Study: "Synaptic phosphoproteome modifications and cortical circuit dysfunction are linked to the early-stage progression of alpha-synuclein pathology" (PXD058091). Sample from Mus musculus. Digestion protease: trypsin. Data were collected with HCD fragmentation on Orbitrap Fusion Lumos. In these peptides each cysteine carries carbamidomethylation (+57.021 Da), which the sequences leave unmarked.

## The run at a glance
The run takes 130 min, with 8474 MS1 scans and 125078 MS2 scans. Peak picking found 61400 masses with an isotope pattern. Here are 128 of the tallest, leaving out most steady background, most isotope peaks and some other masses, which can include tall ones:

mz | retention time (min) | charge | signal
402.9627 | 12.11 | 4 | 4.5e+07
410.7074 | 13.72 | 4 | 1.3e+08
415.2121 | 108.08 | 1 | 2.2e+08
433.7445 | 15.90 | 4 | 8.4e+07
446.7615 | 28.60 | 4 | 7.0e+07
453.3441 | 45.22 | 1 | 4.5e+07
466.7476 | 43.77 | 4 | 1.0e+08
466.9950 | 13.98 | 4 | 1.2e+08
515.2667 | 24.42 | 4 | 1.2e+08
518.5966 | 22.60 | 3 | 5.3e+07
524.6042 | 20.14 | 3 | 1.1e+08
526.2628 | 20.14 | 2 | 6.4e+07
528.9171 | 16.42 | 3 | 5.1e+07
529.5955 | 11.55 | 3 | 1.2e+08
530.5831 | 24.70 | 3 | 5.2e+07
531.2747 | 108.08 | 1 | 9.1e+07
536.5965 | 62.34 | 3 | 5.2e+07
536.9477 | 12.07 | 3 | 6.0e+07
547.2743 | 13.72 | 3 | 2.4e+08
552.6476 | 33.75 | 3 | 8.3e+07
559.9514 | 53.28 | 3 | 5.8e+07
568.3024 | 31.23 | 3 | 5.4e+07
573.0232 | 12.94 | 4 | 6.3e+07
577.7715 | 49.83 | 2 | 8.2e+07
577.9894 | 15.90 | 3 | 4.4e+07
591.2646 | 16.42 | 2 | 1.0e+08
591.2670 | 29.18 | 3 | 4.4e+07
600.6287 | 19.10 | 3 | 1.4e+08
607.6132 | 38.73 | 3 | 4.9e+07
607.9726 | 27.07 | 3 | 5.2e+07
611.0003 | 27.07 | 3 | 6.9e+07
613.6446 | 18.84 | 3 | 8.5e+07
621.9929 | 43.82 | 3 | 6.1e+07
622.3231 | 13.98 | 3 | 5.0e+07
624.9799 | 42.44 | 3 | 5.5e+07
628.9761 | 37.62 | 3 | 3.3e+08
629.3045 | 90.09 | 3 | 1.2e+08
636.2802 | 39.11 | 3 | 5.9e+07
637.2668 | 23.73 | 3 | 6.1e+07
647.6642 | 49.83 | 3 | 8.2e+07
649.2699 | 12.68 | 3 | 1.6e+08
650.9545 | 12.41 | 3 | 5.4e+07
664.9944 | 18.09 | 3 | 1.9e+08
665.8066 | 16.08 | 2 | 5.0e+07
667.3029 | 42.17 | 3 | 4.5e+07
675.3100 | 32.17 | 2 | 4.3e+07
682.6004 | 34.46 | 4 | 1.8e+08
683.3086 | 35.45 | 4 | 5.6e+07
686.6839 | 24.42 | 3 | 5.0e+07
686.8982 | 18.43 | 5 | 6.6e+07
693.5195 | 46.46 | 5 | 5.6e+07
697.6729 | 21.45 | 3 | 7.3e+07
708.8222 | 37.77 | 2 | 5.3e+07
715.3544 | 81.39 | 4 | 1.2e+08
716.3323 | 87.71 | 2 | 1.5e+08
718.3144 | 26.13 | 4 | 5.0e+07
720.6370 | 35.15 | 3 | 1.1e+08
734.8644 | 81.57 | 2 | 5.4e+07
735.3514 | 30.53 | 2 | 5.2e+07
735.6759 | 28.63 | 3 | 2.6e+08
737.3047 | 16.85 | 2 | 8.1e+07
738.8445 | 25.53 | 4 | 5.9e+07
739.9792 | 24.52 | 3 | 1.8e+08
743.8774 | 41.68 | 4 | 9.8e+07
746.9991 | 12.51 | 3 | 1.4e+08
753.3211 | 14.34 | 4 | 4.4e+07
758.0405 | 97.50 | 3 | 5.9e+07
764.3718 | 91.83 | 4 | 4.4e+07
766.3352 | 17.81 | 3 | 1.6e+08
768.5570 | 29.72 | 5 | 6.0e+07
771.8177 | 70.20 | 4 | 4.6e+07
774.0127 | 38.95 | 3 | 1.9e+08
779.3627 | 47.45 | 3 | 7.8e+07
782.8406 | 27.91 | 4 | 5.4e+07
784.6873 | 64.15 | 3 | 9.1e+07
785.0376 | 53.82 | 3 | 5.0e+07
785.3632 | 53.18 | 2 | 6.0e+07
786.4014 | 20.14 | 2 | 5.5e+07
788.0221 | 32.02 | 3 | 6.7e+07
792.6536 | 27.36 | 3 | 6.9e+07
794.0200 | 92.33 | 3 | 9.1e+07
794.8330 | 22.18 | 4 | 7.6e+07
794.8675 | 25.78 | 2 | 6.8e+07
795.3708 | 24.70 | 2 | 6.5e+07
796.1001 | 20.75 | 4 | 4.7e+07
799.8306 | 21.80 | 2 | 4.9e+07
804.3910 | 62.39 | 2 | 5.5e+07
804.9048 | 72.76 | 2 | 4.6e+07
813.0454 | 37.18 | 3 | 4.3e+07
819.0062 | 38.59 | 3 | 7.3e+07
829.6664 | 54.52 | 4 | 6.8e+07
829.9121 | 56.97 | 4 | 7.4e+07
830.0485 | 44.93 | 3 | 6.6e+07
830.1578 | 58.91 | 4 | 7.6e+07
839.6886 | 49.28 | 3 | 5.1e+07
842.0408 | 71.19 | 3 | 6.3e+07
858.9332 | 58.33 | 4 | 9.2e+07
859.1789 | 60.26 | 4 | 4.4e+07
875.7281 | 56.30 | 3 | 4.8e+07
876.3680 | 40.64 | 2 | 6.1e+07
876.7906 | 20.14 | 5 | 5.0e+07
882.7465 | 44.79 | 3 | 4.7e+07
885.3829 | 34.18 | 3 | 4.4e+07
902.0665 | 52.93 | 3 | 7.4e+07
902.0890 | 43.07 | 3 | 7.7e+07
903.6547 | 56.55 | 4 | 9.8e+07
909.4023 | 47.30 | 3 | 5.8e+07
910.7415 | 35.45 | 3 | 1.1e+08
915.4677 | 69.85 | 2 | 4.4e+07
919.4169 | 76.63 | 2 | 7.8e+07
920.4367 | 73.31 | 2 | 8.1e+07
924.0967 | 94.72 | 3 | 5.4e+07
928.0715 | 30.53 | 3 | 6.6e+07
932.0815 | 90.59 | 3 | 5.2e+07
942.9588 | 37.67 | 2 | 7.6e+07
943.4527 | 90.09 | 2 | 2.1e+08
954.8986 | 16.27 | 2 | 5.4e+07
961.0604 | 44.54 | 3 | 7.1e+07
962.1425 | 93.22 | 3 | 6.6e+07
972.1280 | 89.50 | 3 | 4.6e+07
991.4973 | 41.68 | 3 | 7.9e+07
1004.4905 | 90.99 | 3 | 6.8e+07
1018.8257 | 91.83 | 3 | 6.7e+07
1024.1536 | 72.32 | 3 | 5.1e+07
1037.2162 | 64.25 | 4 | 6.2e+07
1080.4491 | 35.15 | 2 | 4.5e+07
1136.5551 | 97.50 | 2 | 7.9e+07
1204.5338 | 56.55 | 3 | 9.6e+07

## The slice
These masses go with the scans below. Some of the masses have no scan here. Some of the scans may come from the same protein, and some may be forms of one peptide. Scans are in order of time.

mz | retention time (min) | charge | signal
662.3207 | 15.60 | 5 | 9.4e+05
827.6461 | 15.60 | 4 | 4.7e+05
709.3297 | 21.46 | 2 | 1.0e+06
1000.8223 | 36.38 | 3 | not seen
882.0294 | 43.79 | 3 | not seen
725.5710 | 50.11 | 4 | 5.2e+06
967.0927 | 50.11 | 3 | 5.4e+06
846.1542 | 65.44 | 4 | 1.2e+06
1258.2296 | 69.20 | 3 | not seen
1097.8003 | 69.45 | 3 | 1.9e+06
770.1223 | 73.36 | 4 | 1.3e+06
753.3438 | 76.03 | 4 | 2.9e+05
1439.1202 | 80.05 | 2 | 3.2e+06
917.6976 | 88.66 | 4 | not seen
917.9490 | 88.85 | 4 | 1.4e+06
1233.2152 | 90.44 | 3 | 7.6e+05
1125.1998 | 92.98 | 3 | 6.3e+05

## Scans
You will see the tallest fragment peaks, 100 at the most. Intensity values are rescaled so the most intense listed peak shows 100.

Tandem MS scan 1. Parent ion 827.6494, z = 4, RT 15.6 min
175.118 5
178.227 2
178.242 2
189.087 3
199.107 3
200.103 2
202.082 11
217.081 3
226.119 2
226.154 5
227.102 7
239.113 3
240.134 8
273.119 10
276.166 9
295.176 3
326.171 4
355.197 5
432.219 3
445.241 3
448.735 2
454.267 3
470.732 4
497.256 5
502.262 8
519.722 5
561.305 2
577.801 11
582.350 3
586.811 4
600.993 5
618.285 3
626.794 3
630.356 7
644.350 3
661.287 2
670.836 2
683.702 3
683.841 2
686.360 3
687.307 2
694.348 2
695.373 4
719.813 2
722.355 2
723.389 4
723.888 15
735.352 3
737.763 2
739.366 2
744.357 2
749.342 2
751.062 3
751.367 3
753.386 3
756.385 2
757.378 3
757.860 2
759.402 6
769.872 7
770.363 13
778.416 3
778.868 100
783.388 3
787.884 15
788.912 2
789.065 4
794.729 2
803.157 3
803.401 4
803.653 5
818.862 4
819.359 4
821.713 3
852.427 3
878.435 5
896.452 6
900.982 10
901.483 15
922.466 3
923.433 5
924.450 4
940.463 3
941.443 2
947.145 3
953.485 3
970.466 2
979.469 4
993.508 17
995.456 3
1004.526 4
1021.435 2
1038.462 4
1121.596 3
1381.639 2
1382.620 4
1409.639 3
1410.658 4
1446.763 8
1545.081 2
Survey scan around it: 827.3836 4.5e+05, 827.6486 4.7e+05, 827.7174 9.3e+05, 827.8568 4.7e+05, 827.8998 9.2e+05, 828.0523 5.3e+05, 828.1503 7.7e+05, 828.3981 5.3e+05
Top hit: SNAVS(ph)PTRNEENGAPEKPVEKPHEKPETR [probable]; alternatively SNAVSPT(ph)RNEENGAPEKPVEKPHEKPETR [outside chance]
Identified fragments (best match): 175.118: y1, 276.166: y2, 502.262: y4, 630.356: y5, 759.402: y6, 896.452: y7, 448.735: y7++, 993.508: y8, 497.256: y8++, 1121.596: y9, 561.305: y9++, 1446.763: y12, 723.888: y12++, 900.982: y15++, 600.993: y15+++, 979.469: y25+++, 202.082: b2, 273.119: b3, 1409.639: b14-H3PO4, 803.157: prec-H3PO4++++, 226.119: internal-GAP, 326.171: internal-PVE, 355.197: internal-PEK, 454.267: internal-EKPV, 803.401: prec-H3PO4++++ M+1, 803.653: prec-H3PO4++++ M+2, 901.483: y15++ M+1

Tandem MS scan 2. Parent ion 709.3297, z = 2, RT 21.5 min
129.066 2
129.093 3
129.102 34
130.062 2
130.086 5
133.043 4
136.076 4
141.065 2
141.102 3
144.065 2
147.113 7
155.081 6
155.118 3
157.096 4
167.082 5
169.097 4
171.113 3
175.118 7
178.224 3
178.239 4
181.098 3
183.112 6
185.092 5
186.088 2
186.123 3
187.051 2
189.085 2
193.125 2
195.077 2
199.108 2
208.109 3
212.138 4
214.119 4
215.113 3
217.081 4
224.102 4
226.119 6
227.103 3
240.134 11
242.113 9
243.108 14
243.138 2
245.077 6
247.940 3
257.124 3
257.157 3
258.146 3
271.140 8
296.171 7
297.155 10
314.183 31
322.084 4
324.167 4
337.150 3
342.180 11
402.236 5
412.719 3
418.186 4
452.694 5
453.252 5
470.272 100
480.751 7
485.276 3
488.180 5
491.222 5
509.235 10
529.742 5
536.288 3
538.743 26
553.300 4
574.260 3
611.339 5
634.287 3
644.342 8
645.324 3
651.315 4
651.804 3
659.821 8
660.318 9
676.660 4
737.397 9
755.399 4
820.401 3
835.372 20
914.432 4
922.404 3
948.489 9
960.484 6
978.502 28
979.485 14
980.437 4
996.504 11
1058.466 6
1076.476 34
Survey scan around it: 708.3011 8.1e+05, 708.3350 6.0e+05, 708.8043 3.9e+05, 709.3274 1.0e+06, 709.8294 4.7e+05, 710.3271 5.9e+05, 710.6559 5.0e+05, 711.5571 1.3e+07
Top hit: GGVGAPGSPST(ph)PPTR [favoured]; alternatively GGVGAPGSPS(ph)TPPTR [outside chance]; alternatively GGVGAPGS(ph)PSTPPTR [outside chance]
Identified fragments (best match): 175.118: y1, 470.272: y4, 835.372: y7, 418.186: y7++, 922.404: y8, 1076.476: y10, 538.743: y10++, 574.260: y11++, 214.119: b3, 271.140: b4, 342.180: b5, 737.397: y7-H3PO4, 412.719: y8-H3PO4++, 978.502: y10-H3PO4, 1058.466: y10-H2O, 529.742: y10-H2O++, 324.167: b5-H2O, 186.123: a3, 314.183: a5, 129.066: internal-GA, 129.102: internal-GV-CO, 141.102: internal-AP-CO, 155.081: internal-PG, 157.096: internal-GV, 167.082: internal-SP-H2O, 169.097: internal-AP, 171.113: internal-PT-CO, 181.098: internal-PT-H2O, 185.092: internal-SP, 199.108: internal-PT, 224.102: internal-PGS-H2O, 226.119: internal-GAP, 242.113: internal-PGS

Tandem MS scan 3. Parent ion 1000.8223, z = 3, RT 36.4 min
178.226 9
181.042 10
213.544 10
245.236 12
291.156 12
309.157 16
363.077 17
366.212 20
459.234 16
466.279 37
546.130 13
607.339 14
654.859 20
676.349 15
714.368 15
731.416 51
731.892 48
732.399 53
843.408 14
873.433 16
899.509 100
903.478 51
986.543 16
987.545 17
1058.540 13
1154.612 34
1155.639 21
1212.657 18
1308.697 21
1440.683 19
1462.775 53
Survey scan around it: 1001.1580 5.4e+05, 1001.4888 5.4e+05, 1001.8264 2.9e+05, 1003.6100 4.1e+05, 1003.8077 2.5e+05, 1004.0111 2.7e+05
Top hit: GGHNKIS(ph)PSGPGGSGPAPGPGPASPAPPAPPPR [favoured]; alternatively GGHNKISPS(ph)GPGGSGPAPGPGPASPAPPAPPPR [outside chance]; alternatively GGHNKISPSGPGGS(ph)GPAPGPGPASPAPPAPPPR [outside chance]
Identified fragments (best match): 466.279: y4, 731.416: y7, 366.212: y7++, 899.509: y9, 986.543: y10, 1154.612: y12, 1308.697: y14, 654.859: y14++, 1462.775: y16, 731.892: y16++, 607.339: b6, 676.349: b7-H3PO4, 459.234: b10-H3PO4++, 1440.683: b17-H3PO4, 309.157: internal-PGPG, 732.399: y16++ M+1, 987.545: y10 M+1

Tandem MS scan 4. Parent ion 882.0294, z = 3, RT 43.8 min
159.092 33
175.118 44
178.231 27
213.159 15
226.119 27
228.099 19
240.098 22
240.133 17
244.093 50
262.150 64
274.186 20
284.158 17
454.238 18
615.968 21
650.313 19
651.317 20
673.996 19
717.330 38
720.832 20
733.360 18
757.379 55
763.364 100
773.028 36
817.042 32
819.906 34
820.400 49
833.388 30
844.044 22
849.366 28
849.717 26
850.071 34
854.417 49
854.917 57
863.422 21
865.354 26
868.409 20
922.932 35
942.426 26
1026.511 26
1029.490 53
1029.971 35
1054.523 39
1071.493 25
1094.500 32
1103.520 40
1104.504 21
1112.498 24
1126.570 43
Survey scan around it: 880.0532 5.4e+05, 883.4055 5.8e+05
Top hit: DQFGS(ph)SHS(ph)LPEVQQHMREESR [uncertain]; alternatively DQFGSS(ph)HS(ph)LPEVQQHMREESR [outside chance]; alternatively DQFGS(ph)S(ph)HSLPEVQQHMREESR [outside chance]
Identified fragments (best match): 175.118: y1, 262.150: y2, 650.313: y10++, 763.364: y12++, 819.906: y13++, 244.093: b2, 854.417: y14-H3PO4++, 922.932: y15-H3PO4++, 849.366: prec-H3PO4+++, 854.917: y14-H3PO4++ M+1

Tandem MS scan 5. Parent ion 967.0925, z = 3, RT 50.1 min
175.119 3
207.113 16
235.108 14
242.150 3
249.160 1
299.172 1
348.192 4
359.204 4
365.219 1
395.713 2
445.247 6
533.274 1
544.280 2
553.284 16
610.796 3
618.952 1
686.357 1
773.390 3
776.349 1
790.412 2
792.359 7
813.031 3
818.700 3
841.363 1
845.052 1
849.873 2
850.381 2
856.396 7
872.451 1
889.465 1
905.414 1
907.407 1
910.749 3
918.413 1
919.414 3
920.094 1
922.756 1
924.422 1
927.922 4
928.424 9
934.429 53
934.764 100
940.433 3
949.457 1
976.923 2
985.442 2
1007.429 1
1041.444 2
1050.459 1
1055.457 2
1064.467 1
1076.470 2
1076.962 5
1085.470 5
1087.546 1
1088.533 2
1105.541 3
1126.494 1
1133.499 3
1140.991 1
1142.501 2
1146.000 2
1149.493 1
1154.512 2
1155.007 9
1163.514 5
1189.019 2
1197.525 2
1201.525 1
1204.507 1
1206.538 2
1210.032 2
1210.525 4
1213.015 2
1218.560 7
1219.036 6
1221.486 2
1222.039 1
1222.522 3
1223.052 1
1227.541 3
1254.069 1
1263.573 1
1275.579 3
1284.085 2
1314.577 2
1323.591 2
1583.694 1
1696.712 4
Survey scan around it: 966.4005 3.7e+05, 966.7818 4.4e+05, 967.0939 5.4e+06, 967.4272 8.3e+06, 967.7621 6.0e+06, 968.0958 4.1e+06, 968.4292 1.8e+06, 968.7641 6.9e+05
Top hit: AYLQGVAEDRDYMS(ph)DSEVSSTRPSR [secure]
Identified fragments: 175.119: y1, 359.204: y3, 790.412: y7, 395.713: y7++, 445.247: y8++, 553.284: y10++, 610.796: y11++, 976.923: y16++, 235.108: b2, 348.192: b3, 533.274: b5, 773.390: y7-NH3, 872.451: y8-NH3, 1087.546: y10-H2O, 1088.533: y10-NH3, 544.280: y10-H2O++, 792.359: y14-H3PO4++, 849.873: y15-H3PO4++, 927.922: y16-H3PO4++, 985.442: y17-H3PO4++, 1085.470: y19-H3PO4++, 1163.514: y21-H3PO4++, 1227.541: y22-H3PO4++, 1284.085: y23-H3PO4++, 686.357: b7-NH3, 1696.712: b15-H3PO4, 1222.039: b22-H3PO4++, 207.113: a2, 934.429: prec-H3PO4+++, 242.150: internal-LQ, 299.172: internal-LQG, 850.381: y15-H3PO4++ M+1, 934.764: prec-H3PO4+++ M+1

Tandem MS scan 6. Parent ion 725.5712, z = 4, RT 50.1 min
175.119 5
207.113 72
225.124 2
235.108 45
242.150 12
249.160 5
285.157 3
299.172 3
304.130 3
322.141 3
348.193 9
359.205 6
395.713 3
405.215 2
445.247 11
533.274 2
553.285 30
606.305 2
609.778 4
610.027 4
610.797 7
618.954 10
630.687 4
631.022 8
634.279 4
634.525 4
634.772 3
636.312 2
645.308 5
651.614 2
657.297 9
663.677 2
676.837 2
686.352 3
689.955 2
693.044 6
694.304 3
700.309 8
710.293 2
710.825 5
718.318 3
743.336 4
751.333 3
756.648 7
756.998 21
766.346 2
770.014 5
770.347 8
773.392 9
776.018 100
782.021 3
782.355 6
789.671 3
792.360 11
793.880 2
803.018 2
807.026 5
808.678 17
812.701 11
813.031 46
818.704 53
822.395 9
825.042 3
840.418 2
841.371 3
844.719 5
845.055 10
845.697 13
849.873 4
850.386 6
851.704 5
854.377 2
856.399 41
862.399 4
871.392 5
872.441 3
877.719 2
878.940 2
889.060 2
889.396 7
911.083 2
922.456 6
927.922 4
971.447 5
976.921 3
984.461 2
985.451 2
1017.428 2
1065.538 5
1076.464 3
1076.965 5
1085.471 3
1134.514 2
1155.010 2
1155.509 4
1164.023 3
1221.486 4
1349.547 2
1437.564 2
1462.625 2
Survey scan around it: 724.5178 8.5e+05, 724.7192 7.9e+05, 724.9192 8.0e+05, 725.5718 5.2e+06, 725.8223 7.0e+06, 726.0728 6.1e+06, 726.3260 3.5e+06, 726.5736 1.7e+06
Same neutral mass as scan 5, at another charge and at about the same time. The peaks in common include scan 5's b5, y1, y3, y7++, y8++, y10++, y11++ and y16++.
Top hit: AYLQGVAEDRDYMS(ph)DSEVSSTRPSR [secure]
Identified fragments: 175.119: y1, 359.205: y3, 395.713: y7++, 445.247: y8++, 553.285: y10++, 610.797: y11++, 694.304: y12++, 976.921: y16++, 651.614: y16+++, 689.955: y17+++, 756.648: y19+++, 789.671: y20+++, 808.678: y21+++, 889.060: y23+++, 235.108: b2, 348.193: b3, 533.274: b5, 773.392: y7-NH3, 645.308: y12-H3PO4++, 710.825: y13-H3PO4++, 792.360: y14-H3PO4++, 849.873: y15-H3PO4++, 927.922: y16-H3PO4++, 1085.471: y19-H3PO4++, 686.352: b7-NH3, 207.113: a2, 285.157: internal-QGV, 299.172: internal-LQG, 405.215: internal-YLQ, 889.396: y23+++ M+1

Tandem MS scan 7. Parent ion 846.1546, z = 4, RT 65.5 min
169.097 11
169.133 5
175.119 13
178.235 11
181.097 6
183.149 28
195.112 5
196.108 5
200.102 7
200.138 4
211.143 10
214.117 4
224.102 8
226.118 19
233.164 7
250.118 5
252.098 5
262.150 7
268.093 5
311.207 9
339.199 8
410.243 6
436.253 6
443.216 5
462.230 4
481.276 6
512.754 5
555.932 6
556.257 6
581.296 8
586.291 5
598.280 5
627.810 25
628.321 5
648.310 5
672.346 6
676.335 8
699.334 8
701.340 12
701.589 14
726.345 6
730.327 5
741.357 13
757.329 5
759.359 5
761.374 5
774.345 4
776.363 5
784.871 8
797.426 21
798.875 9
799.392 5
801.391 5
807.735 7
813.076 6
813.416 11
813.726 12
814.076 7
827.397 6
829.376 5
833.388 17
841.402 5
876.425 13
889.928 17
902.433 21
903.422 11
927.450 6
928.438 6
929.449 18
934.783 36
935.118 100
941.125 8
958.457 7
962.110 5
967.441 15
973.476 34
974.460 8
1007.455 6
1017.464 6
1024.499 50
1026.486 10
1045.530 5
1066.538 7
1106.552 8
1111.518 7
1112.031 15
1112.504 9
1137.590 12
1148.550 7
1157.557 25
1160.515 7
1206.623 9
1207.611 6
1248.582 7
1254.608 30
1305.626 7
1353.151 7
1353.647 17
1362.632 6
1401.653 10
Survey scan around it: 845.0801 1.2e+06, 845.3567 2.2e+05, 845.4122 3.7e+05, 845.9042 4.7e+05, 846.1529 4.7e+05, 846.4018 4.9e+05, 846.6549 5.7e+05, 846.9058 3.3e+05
Top hit: AAAGPLPPISADTRDQFGSSHS(ph)LPEVQQHMR selected as M+1 [uncertain]; alternatively AAAGPLPPISADTRDQFGSS(ph)HSLPEVQQHMR selected as M+1 [outside chance]; alternatively AAAGPLPPISADTRDQFGS(ph)SHSLPEVQQHMR selected as M+1 [outside chance]
Identified fragments (best match): 175.119: y1, 443.216: y3, 699.334: y5, 927.450: y7, 1024.499: y8, 512.754: y8++, 1137.590: y9, 1160.515: y19++, 967.441: y25+++, 214.117: b3, 481.276: b6, 759.359: y13-H3PO4++, 1111.518: y19-H3PO4++, 1353.151: y24-H3PO4++, 1401.653: y25-H3PO4++, 196.108: b3-H2O, 841.402: prec-H2O++++, 1353.647: y24-H3PO4++ M+1

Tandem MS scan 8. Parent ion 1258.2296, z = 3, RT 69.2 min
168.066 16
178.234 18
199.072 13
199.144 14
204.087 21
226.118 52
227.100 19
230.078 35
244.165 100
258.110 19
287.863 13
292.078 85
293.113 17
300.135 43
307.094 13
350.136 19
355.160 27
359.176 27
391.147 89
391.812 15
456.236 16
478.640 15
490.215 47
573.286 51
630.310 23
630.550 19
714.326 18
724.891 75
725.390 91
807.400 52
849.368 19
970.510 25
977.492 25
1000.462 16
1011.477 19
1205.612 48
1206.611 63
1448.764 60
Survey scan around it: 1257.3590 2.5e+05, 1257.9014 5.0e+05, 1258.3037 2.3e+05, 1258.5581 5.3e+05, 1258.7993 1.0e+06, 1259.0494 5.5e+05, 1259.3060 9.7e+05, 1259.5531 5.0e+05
Top hit: VETPGTEEEEEEEEAS(ph)PLQEPPGQVAGIVSSPDPK selected as M+2 [uncertain]
Identified fragments: 244.165: y2, 630.310: y6, 970.510: y10, 1448.764: y15, 724.891: y15++, 714.326: b7, 355.160: internal-QEP, 725.390: y15++ M+1

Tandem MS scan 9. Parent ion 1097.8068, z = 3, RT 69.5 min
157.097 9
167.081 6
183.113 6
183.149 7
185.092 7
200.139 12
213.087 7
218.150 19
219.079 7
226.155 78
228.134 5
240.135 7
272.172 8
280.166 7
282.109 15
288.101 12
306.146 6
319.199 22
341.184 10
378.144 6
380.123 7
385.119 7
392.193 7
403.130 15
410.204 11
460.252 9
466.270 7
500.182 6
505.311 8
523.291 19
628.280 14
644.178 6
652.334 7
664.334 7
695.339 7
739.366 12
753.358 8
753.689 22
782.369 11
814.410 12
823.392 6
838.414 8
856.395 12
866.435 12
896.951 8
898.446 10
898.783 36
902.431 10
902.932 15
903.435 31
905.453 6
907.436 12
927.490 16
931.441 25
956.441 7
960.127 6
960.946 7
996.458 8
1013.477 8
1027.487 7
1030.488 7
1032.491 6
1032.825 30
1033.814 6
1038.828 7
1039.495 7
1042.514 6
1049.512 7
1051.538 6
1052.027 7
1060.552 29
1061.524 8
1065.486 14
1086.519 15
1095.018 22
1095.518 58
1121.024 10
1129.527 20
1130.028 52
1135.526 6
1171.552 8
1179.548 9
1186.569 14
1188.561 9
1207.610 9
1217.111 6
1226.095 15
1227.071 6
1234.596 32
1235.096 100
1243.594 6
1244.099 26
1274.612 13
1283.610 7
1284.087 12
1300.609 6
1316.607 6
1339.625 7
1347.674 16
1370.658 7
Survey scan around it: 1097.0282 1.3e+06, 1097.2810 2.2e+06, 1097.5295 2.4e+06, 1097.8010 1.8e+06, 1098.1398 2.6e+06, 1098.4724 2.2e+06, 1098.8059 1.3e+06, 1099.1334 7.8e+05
Top hit: SMS(ph)DPKPLS(ph)PTADESSRAPFQYSEGFTAK [favoured]; alternatively S(ph)MSDPKPLS(ph)PTADESSRAPFQYSEGFTAK [outside chance]
Identified fragments (best match): 218.150: y2, 319.199: y3, 466.270: y4, 523.291: y5, 652.334: y6, 739.366: y7, 902.431: y8, 1030.488: y9, 1274.612: y11, 838.414: y15++, 902.932: y16++, 1095.018: y20++, 219.079: b2, 200.139: y2-H2O, 1129.527: y21-H3PO4++, 1234.596: y23-H3PO4++, 288.101: b3-H3PO4, 403.130: b4-H3PO4, 500.182: b5-H3PO4, 628.280: b6-H3PO4, 306.146: internal-GFT, 341.184: internal-DPK, 378.144: internal-PLS(ph), 903.435: y16++ M+1, 1130.028: y21-H3PO4++ M+1

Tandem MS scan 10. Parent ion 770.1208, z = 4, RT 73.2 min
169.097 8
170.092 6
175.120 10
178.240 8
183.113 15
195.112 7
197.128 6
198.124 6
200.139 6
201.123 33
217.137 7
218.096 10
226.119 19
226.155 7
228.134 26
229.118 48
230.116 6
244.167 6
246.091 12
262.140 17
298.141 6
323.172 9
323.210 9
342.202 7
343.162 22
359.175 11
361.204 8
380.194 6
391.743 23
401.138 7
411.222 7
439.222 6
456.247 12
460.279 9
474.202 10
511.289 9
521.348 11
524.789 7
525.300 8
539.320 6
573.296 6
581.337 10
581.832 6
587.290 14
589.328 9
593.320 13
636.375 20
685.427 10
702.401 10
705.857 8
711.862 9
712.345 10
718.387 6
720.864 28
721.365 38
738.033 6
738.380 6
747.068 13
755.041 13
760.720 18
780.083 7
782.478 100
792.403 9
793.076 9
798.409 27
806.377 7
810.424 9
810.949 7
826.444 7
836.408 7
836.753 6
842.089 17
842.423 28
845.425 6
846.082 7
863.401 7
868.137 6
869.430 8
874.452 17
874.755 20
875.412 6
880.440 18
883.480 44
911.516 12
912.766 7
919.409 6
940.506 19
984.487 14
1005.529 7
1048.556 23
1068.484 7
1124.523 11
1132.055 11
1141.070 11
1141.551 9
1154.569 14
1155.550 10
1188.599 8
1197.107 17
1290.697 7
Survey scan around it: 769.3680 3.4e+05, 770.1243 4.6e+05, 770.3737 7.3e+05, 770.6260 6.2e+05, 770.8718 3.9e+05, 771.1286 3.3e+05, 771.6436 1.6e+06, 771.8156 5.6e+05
Top hit: LDLNMLS(ph)DSENPQHLELHEPPKVVDK [favoured]; alternatively LDLNMLSDS(ph)ENPQHLELHEPPKVVDK [outside chance]
Identified fragments (best match): 262.140: y2, 361.204: y3, 460.279: y4, 685.427: y6, 782.478: y7, 391.743: y7++, 911.516: y8, 524.789: y9++, 581.337: y10++, 1290.697: y11, 702.401: y12++, 883.480: y15++, 589.328: y15+++, 940.506: y16++, 1048.556: y18++, 874.755: y22+++, 912.766: y23+++, 229.118: b2, 342.202: b3, 456.247: b4, 587.290: b5, 826.444: y14-NH3++, 1197.107: y21-H3PO4++, 439.222: b4-NH3, 201.123: a2, 323.210: internal-PPK, 343.162: internal-DLN, 359.175: internal-LNM, 380.194: internal-HLE, 474.202: internal-DLNM, 521.348: internal-PPKVV, 539.320: internal-PKVVD, 636.375: internal-PPKVVD, 718.387: internal-PQHLEL

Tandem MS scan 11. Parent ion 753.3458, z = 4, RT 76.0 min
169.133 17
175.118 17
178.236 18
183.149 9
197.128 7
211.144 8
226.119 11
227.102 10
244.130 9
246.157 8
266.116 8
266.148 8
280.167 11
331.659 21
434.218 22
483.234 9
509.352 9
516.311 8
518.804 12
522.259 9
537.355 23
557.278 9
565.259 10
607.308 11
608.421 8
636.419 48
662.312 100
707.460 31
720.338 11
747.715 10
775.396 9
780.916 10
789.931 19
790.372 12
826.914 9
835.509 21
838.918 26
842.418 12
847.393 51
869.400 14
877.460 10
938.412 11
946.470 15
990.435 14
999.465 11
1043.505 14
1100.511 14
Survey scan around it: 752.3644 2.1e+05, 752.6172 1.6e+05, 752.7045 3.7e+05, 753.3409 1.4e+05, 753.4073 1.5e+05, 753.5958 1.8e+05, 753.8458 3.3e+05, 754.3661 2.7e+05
Top hit: GRIPIVAQNSEEES(ph)PLS(ph)PVGQPMGMAR [favoured]; alternatively GRIPIVAQNS(ph)EEES(ph)PLSPVGQPMGMAR [outside chance]; alternatively GRIPIVAQNS(ph)EEESPLS(ph)PVGQPMGMAR [outside chance]
Identified fragments (best match): 175.118: y1, 246.157: y2, 434.218: y4, 565.259: y5, 662.312: y6, 331.659: y6++, 790.372: y7, 847.393: y8, 946.470: y9, 1043.505: y10, 522.259: y10++, 537.355: b5, 636.419: b6, 707.460: b7, 835.509: b8, 518.804: b10++, 608.421: a6, 169.133: internal-PV-CO, 183.149: internal-IP-CO, 197.128: internal-PV, 211.144: internal-IP, 226.119: internal-QP

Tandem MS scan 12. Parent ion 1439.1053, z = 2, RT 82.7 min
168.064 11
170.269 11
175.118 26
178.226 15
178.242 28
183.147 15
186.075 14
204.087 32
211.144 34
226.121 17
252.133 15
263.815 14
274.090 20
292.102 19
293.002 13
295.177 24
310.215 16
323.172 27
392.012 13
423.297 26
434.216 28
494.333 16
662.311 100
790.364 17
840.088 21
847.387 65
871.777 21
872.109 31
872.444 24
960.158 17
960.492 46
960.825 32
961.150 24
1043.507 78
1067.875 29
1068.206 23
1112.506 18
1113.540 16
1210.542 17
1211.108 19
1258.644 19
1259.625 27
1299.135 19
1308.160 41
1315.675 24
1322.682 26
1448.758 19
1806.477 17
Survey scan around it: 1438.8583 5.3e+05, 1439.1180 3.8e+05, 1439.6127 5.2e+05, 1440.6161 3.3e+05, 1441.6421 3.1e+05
Top hit: IPIVAQNS(ph)EEES(ph)PLS(ph)PVGQPMGMAR [favoured]
Identified fragments: 175.118: y1, 434.216: y4, 662.311: y6, 790.364: y7, 847.387: y8, 1043.507: y10, 211.144: b2, 423.297: b4, 494.333: b5, 1322.682: y13-H3PO4, 183.147: a2

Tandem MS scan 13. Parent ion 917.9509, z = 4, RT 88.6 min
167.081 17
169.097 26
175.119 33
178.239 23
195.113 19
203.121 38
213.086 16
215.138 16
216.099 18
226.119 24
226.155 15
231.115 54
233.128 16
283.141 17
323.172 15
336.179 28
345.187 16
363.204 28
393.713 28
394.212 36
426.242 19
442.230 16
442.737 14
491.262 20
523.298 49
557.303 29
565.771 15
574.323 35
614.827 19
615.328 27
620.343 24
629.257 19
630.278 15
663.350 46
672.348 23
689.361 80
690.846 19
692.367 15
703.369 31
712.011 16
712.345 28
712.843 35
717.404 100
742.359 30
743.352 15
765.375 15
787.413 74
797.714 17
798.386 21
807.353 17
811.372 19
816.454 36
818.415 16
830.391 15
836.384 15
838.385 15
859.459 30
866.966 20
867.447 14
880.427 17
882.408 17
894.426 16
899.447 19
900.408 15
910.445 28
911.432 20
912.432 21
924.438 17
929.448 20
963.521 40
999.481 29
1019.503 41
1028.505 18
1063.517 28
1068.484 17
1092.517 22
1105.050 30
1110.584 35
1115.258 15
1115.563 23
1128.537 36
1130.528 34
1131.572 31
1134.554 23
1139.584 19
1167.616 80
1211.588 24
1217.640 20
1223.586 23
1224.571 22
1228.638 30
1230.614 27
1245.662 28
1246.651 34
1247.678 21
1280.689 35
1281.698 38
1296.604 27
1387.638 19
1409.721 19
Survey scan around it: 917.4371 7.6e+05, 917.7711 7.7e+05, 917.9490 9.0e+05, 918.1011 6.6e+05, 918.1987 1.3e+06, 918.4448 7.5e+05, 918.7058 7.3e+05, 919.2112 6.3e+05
Top hit: GIPPPPQTAPPPPPAPYYFDSGPPPTFS(ph)PPPPPGR selected as M+1 [favoured]; alternatively GIPPPPQTAPPPPPAPYYFDSGPPPT(ph)FSPPPPPGR selected as M+1 [outside chance]
Identified fragments (best match): 175.119: y1, 426.242: y4, 523.298: y5, 620.343: y6, 717.404: y7, 712.345: y13++, 859.459: b9, 1247.678: b13, 393.713: y8-H3PO4++, 1228.638: y12-H3PO4, 614.827: y12-H3PO4++, 663.350: y13-H3PO4++, 394.212: y8-H3PO4++ M+1, 615.328: y12-H3PO4++ M+1, 712.843: y13++ M+1

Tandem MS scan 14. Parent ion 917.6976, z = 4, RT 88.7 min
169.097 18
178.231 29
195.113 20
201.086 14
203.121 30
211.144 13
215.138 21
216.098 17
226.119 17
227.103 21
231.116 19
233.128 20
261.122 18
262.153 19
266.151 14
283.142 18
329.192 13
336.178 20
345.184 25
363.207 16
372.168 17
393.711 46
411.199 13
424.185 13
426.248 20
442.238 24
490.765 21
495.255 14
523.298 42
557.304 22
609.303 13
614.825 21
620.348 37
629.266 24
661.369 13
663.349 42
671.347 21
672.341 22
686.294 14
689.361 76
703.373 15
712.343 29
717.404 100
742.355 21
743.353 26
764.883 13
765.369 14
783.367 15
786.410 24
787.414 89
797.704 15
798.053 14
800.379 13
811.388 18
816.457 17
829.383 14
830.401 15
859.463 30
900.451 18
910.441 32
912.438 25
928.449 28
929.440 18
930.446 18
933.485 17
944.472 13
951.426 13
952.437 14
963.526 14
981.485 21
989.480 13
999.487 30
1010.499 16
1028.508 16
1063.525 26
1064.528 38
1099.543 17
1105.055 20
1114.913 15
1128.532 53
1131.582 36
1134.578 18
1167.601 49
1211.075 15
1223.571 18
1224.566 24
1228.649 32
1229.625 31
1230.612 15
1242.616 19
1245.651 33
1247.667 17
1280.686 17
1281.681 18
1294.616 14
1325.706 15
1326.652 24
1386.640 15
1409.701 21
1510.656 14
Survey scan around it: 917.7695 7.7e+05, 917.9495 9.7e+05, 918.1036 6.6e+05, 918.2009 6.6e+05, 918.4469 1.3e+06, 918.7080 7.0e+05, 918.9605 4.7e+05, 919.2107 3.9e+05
Top hit: GIPPPPQTAPPPPPAPYYFDSGPPPTFS(ph)PPPPPGR [probable]
Identified fragments: 329.192: y3, 426.248: y4, 523.298: y5, 262.153: y5++, 620.348: y6, 717.404: y7, 712.343: y13++, 859.463: b9, 1247.667: b13, 786.410: y8-H3PO4, 393.711: y8-H3PO4++, 933.485: y9-H3PO4, 1131.582: y11-H3PO4, 1228.649: y12-H3PO4, 614.825: y12-H3PO4++, 1325.706: y13-H3PO4, 663.349: y13-H3PO4++, 266.151: internal-APP, 424.185: internal-PYY, 495.255: internal-PPQTA, 557.304: internal-PPPPPA
Looks chimeric with: AYHEQLSVAEITNACFEPANQMVK [z=3] - 372.168: b3, 629.266: b5, 742.355: b6, 787.414: y7, 829.383: b7, 928.449: b8, 999.487: b9, 1063.525: y9, 1128.532: b10

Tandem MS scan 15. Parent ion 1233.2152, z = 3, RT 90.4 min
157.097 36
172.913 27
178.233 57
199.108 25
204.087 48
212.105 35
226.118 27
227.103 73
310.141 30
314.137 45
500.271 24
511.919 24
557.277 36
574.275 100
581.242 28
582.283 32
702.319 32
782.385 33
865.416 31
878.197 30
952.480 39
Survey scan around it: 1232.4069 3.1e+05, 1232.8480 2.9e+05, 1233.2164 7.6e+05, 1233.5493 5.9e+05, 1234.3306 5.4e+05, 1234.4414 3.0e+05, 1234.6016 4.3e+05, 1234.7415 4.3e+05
Top hit: unidentified

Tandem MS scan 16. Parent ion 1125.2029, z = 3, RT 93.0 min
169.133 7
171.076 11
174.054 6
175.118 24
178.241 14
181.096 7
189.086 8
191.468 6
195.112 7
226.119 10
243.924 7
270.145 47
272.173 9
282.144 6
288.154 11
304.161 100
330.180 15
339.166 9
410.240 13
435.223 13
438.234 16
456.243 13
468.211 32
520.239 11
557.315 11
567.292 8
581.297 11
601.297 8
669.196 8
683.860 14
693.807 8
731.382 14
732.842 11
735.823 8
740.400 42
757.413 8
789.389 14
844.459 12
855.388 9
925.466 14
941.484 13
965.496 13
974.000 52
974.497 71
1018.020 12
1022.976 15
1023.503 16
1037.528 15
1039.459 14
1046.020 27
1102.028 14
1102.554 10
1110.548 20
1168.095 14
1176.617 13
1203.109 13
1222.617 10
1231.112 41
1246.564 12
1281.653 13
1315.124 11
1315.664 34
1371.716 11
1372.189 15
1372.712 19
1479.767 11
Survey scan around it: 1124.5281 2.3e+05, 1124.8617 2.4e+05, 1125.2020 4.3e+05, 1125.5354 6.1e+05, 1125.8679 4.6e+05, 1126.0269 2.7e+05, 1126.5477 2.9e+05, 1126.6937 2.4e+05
Top hit: STVFLS(ph)VGAIEGSPPSADLPSLQPSRS(ph)IDER selected as M+1 [probable]; alternatively STVFLS(ph)VGAIEGSPPSADLPSLQPS(ph)RSIDER selected as M+1 [outside chance]
Identified fragments (best match): 175.118: y1, 304.161: y2, 1039.459: y8, 520.239: y8++, 732.842: y12++, 789.389: y13++, 1022.976: y18++, 189.086: b2, 288.154: b3, 435.223: b4, 601.297: y5-H3PO4, 941.484: y8-H3PO4, 683.860: y12-H3PO4++, 1479.767: y13-H3PO4, 740.400: y13-H3PO4++, 925.466: y17-H3PO4++, 974.000: y18-H3PO4++, 1046.020: y20-H3PO4++, 1110.548: y21-H3PO4++, 1231.112: y24-H3PO4++, 171.076: b2-H2O, 270.145: b3-H2O, 844.459: b9-H3PO4, 1372.189: b27-H3PO4++, 195.112: internal-PP, 226.119: internal-QP, 282.144: internal-SPP, 339.166: internal-GSPP, 468.211: internal-PPSAD, 974.497: y18-H3PO4++ M+1

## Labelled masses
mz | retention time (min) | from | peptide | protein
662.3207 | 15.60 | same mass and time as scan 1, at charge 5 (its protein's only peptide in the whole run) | SNAVS(ph)PTRNEENGAPEKPVEKPHEKPETR (site uncertain) | Larp4 (rests on one peptide)
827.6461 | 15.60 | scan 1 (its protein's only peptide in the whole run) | SNAVS(ph)PTRNEENGAPEKPVEKPHEKPETR (site uncertain) | Larp4 (rests on one peptide)
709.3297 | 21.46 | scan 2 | GGVGAPGSPST(ph)PPTR (site uncertain) | Ppm1h
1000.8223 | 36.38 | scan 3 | GGHNKIS(ph)PSGPGGSGPAPGPGPASPAPPAPPPR (site uncertain) | Shank3
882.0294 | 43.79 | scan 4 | DQFGS(ph)SHS(ph)LPEVQQHMREESR (site uncertain) | Pclo
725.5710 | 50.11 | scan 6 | AYLQGVAEDRDYMS(ph)DSEVSSTRPSR | Pclo
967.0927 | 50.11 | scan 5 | AYLQGVAEDRDYMS(ph)DSEVSSTRPSR | Pclo
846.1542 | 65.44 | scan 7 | AAAGPLPPISADTRDQFGSSHS(ph)LPEVQQHMR selected as M+1 (site uncertain) | Pclo
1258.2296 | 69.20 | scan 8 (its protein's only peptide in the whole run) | VETPGTEEEEEEEEAS(ph)PLQEPPGQVAGIVSSPDPK selected as M+2 (uncertain) | Slc52a2, if the peptide is right (rests on one peptide)
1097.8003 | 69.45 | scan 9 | SMS(ph)DPKPLS(ph)PTADESSRAPFQYSEGFTAK (site uncertain) | Pclo
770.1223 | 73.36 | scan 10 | LDLNMLS(ph)DSENPQHLELHEPPKVVDK (site uncertain) | Pclo
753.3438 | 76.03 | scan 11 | GRIPIVAQNSEEES(ph)PLS(ph)PVGQPMGMAR (site uncertain) | Pclo
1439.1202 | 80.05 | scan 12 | IPIVAQNS(ph)EEES(ph)PLS(ph)PVGQPMGMAR (uncertain) | Pclo, if the peptide is right
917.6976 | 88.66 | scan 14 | GIPPPPQTAPPPPPAPYYFDSGPPPTFS(ph)PPPPPGR | Shank3
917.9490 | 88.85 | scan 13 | GIPPPPQTAPPPPPAPYYFDSGPPPTFS(ph)PPPPPGR selected as M+1 (uncertain) | Shank3, if the peptide is right
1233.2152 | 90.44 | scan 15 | not assigned | -
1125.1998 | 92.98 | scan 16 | STVFLS(ph)VGAIEGSPPSADLPSLQPSRS(ph)IDER selected as M+1 (site uncertain) | Shank3

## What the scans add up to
- Scans 3, 14 and 16: 3 peptides of SH3 and multiple ankyrin repeat domains protein 3 (Shank3, Q4ACU6). These scans cover residues 428-460, 811-845 and 1027-1057 of its 1730 residues. Scan 13 may belong here too.
- Scans 4, 5, 6, 7, 9, 10 and 11: 6 peptides of Protein piccolo (Pclo, Q9QYX7). These scans cover residues 3608-3636, 3750-3774, 4277-4338 and 4516-4541 of its 5068 residues. Scan 12 may belong here too.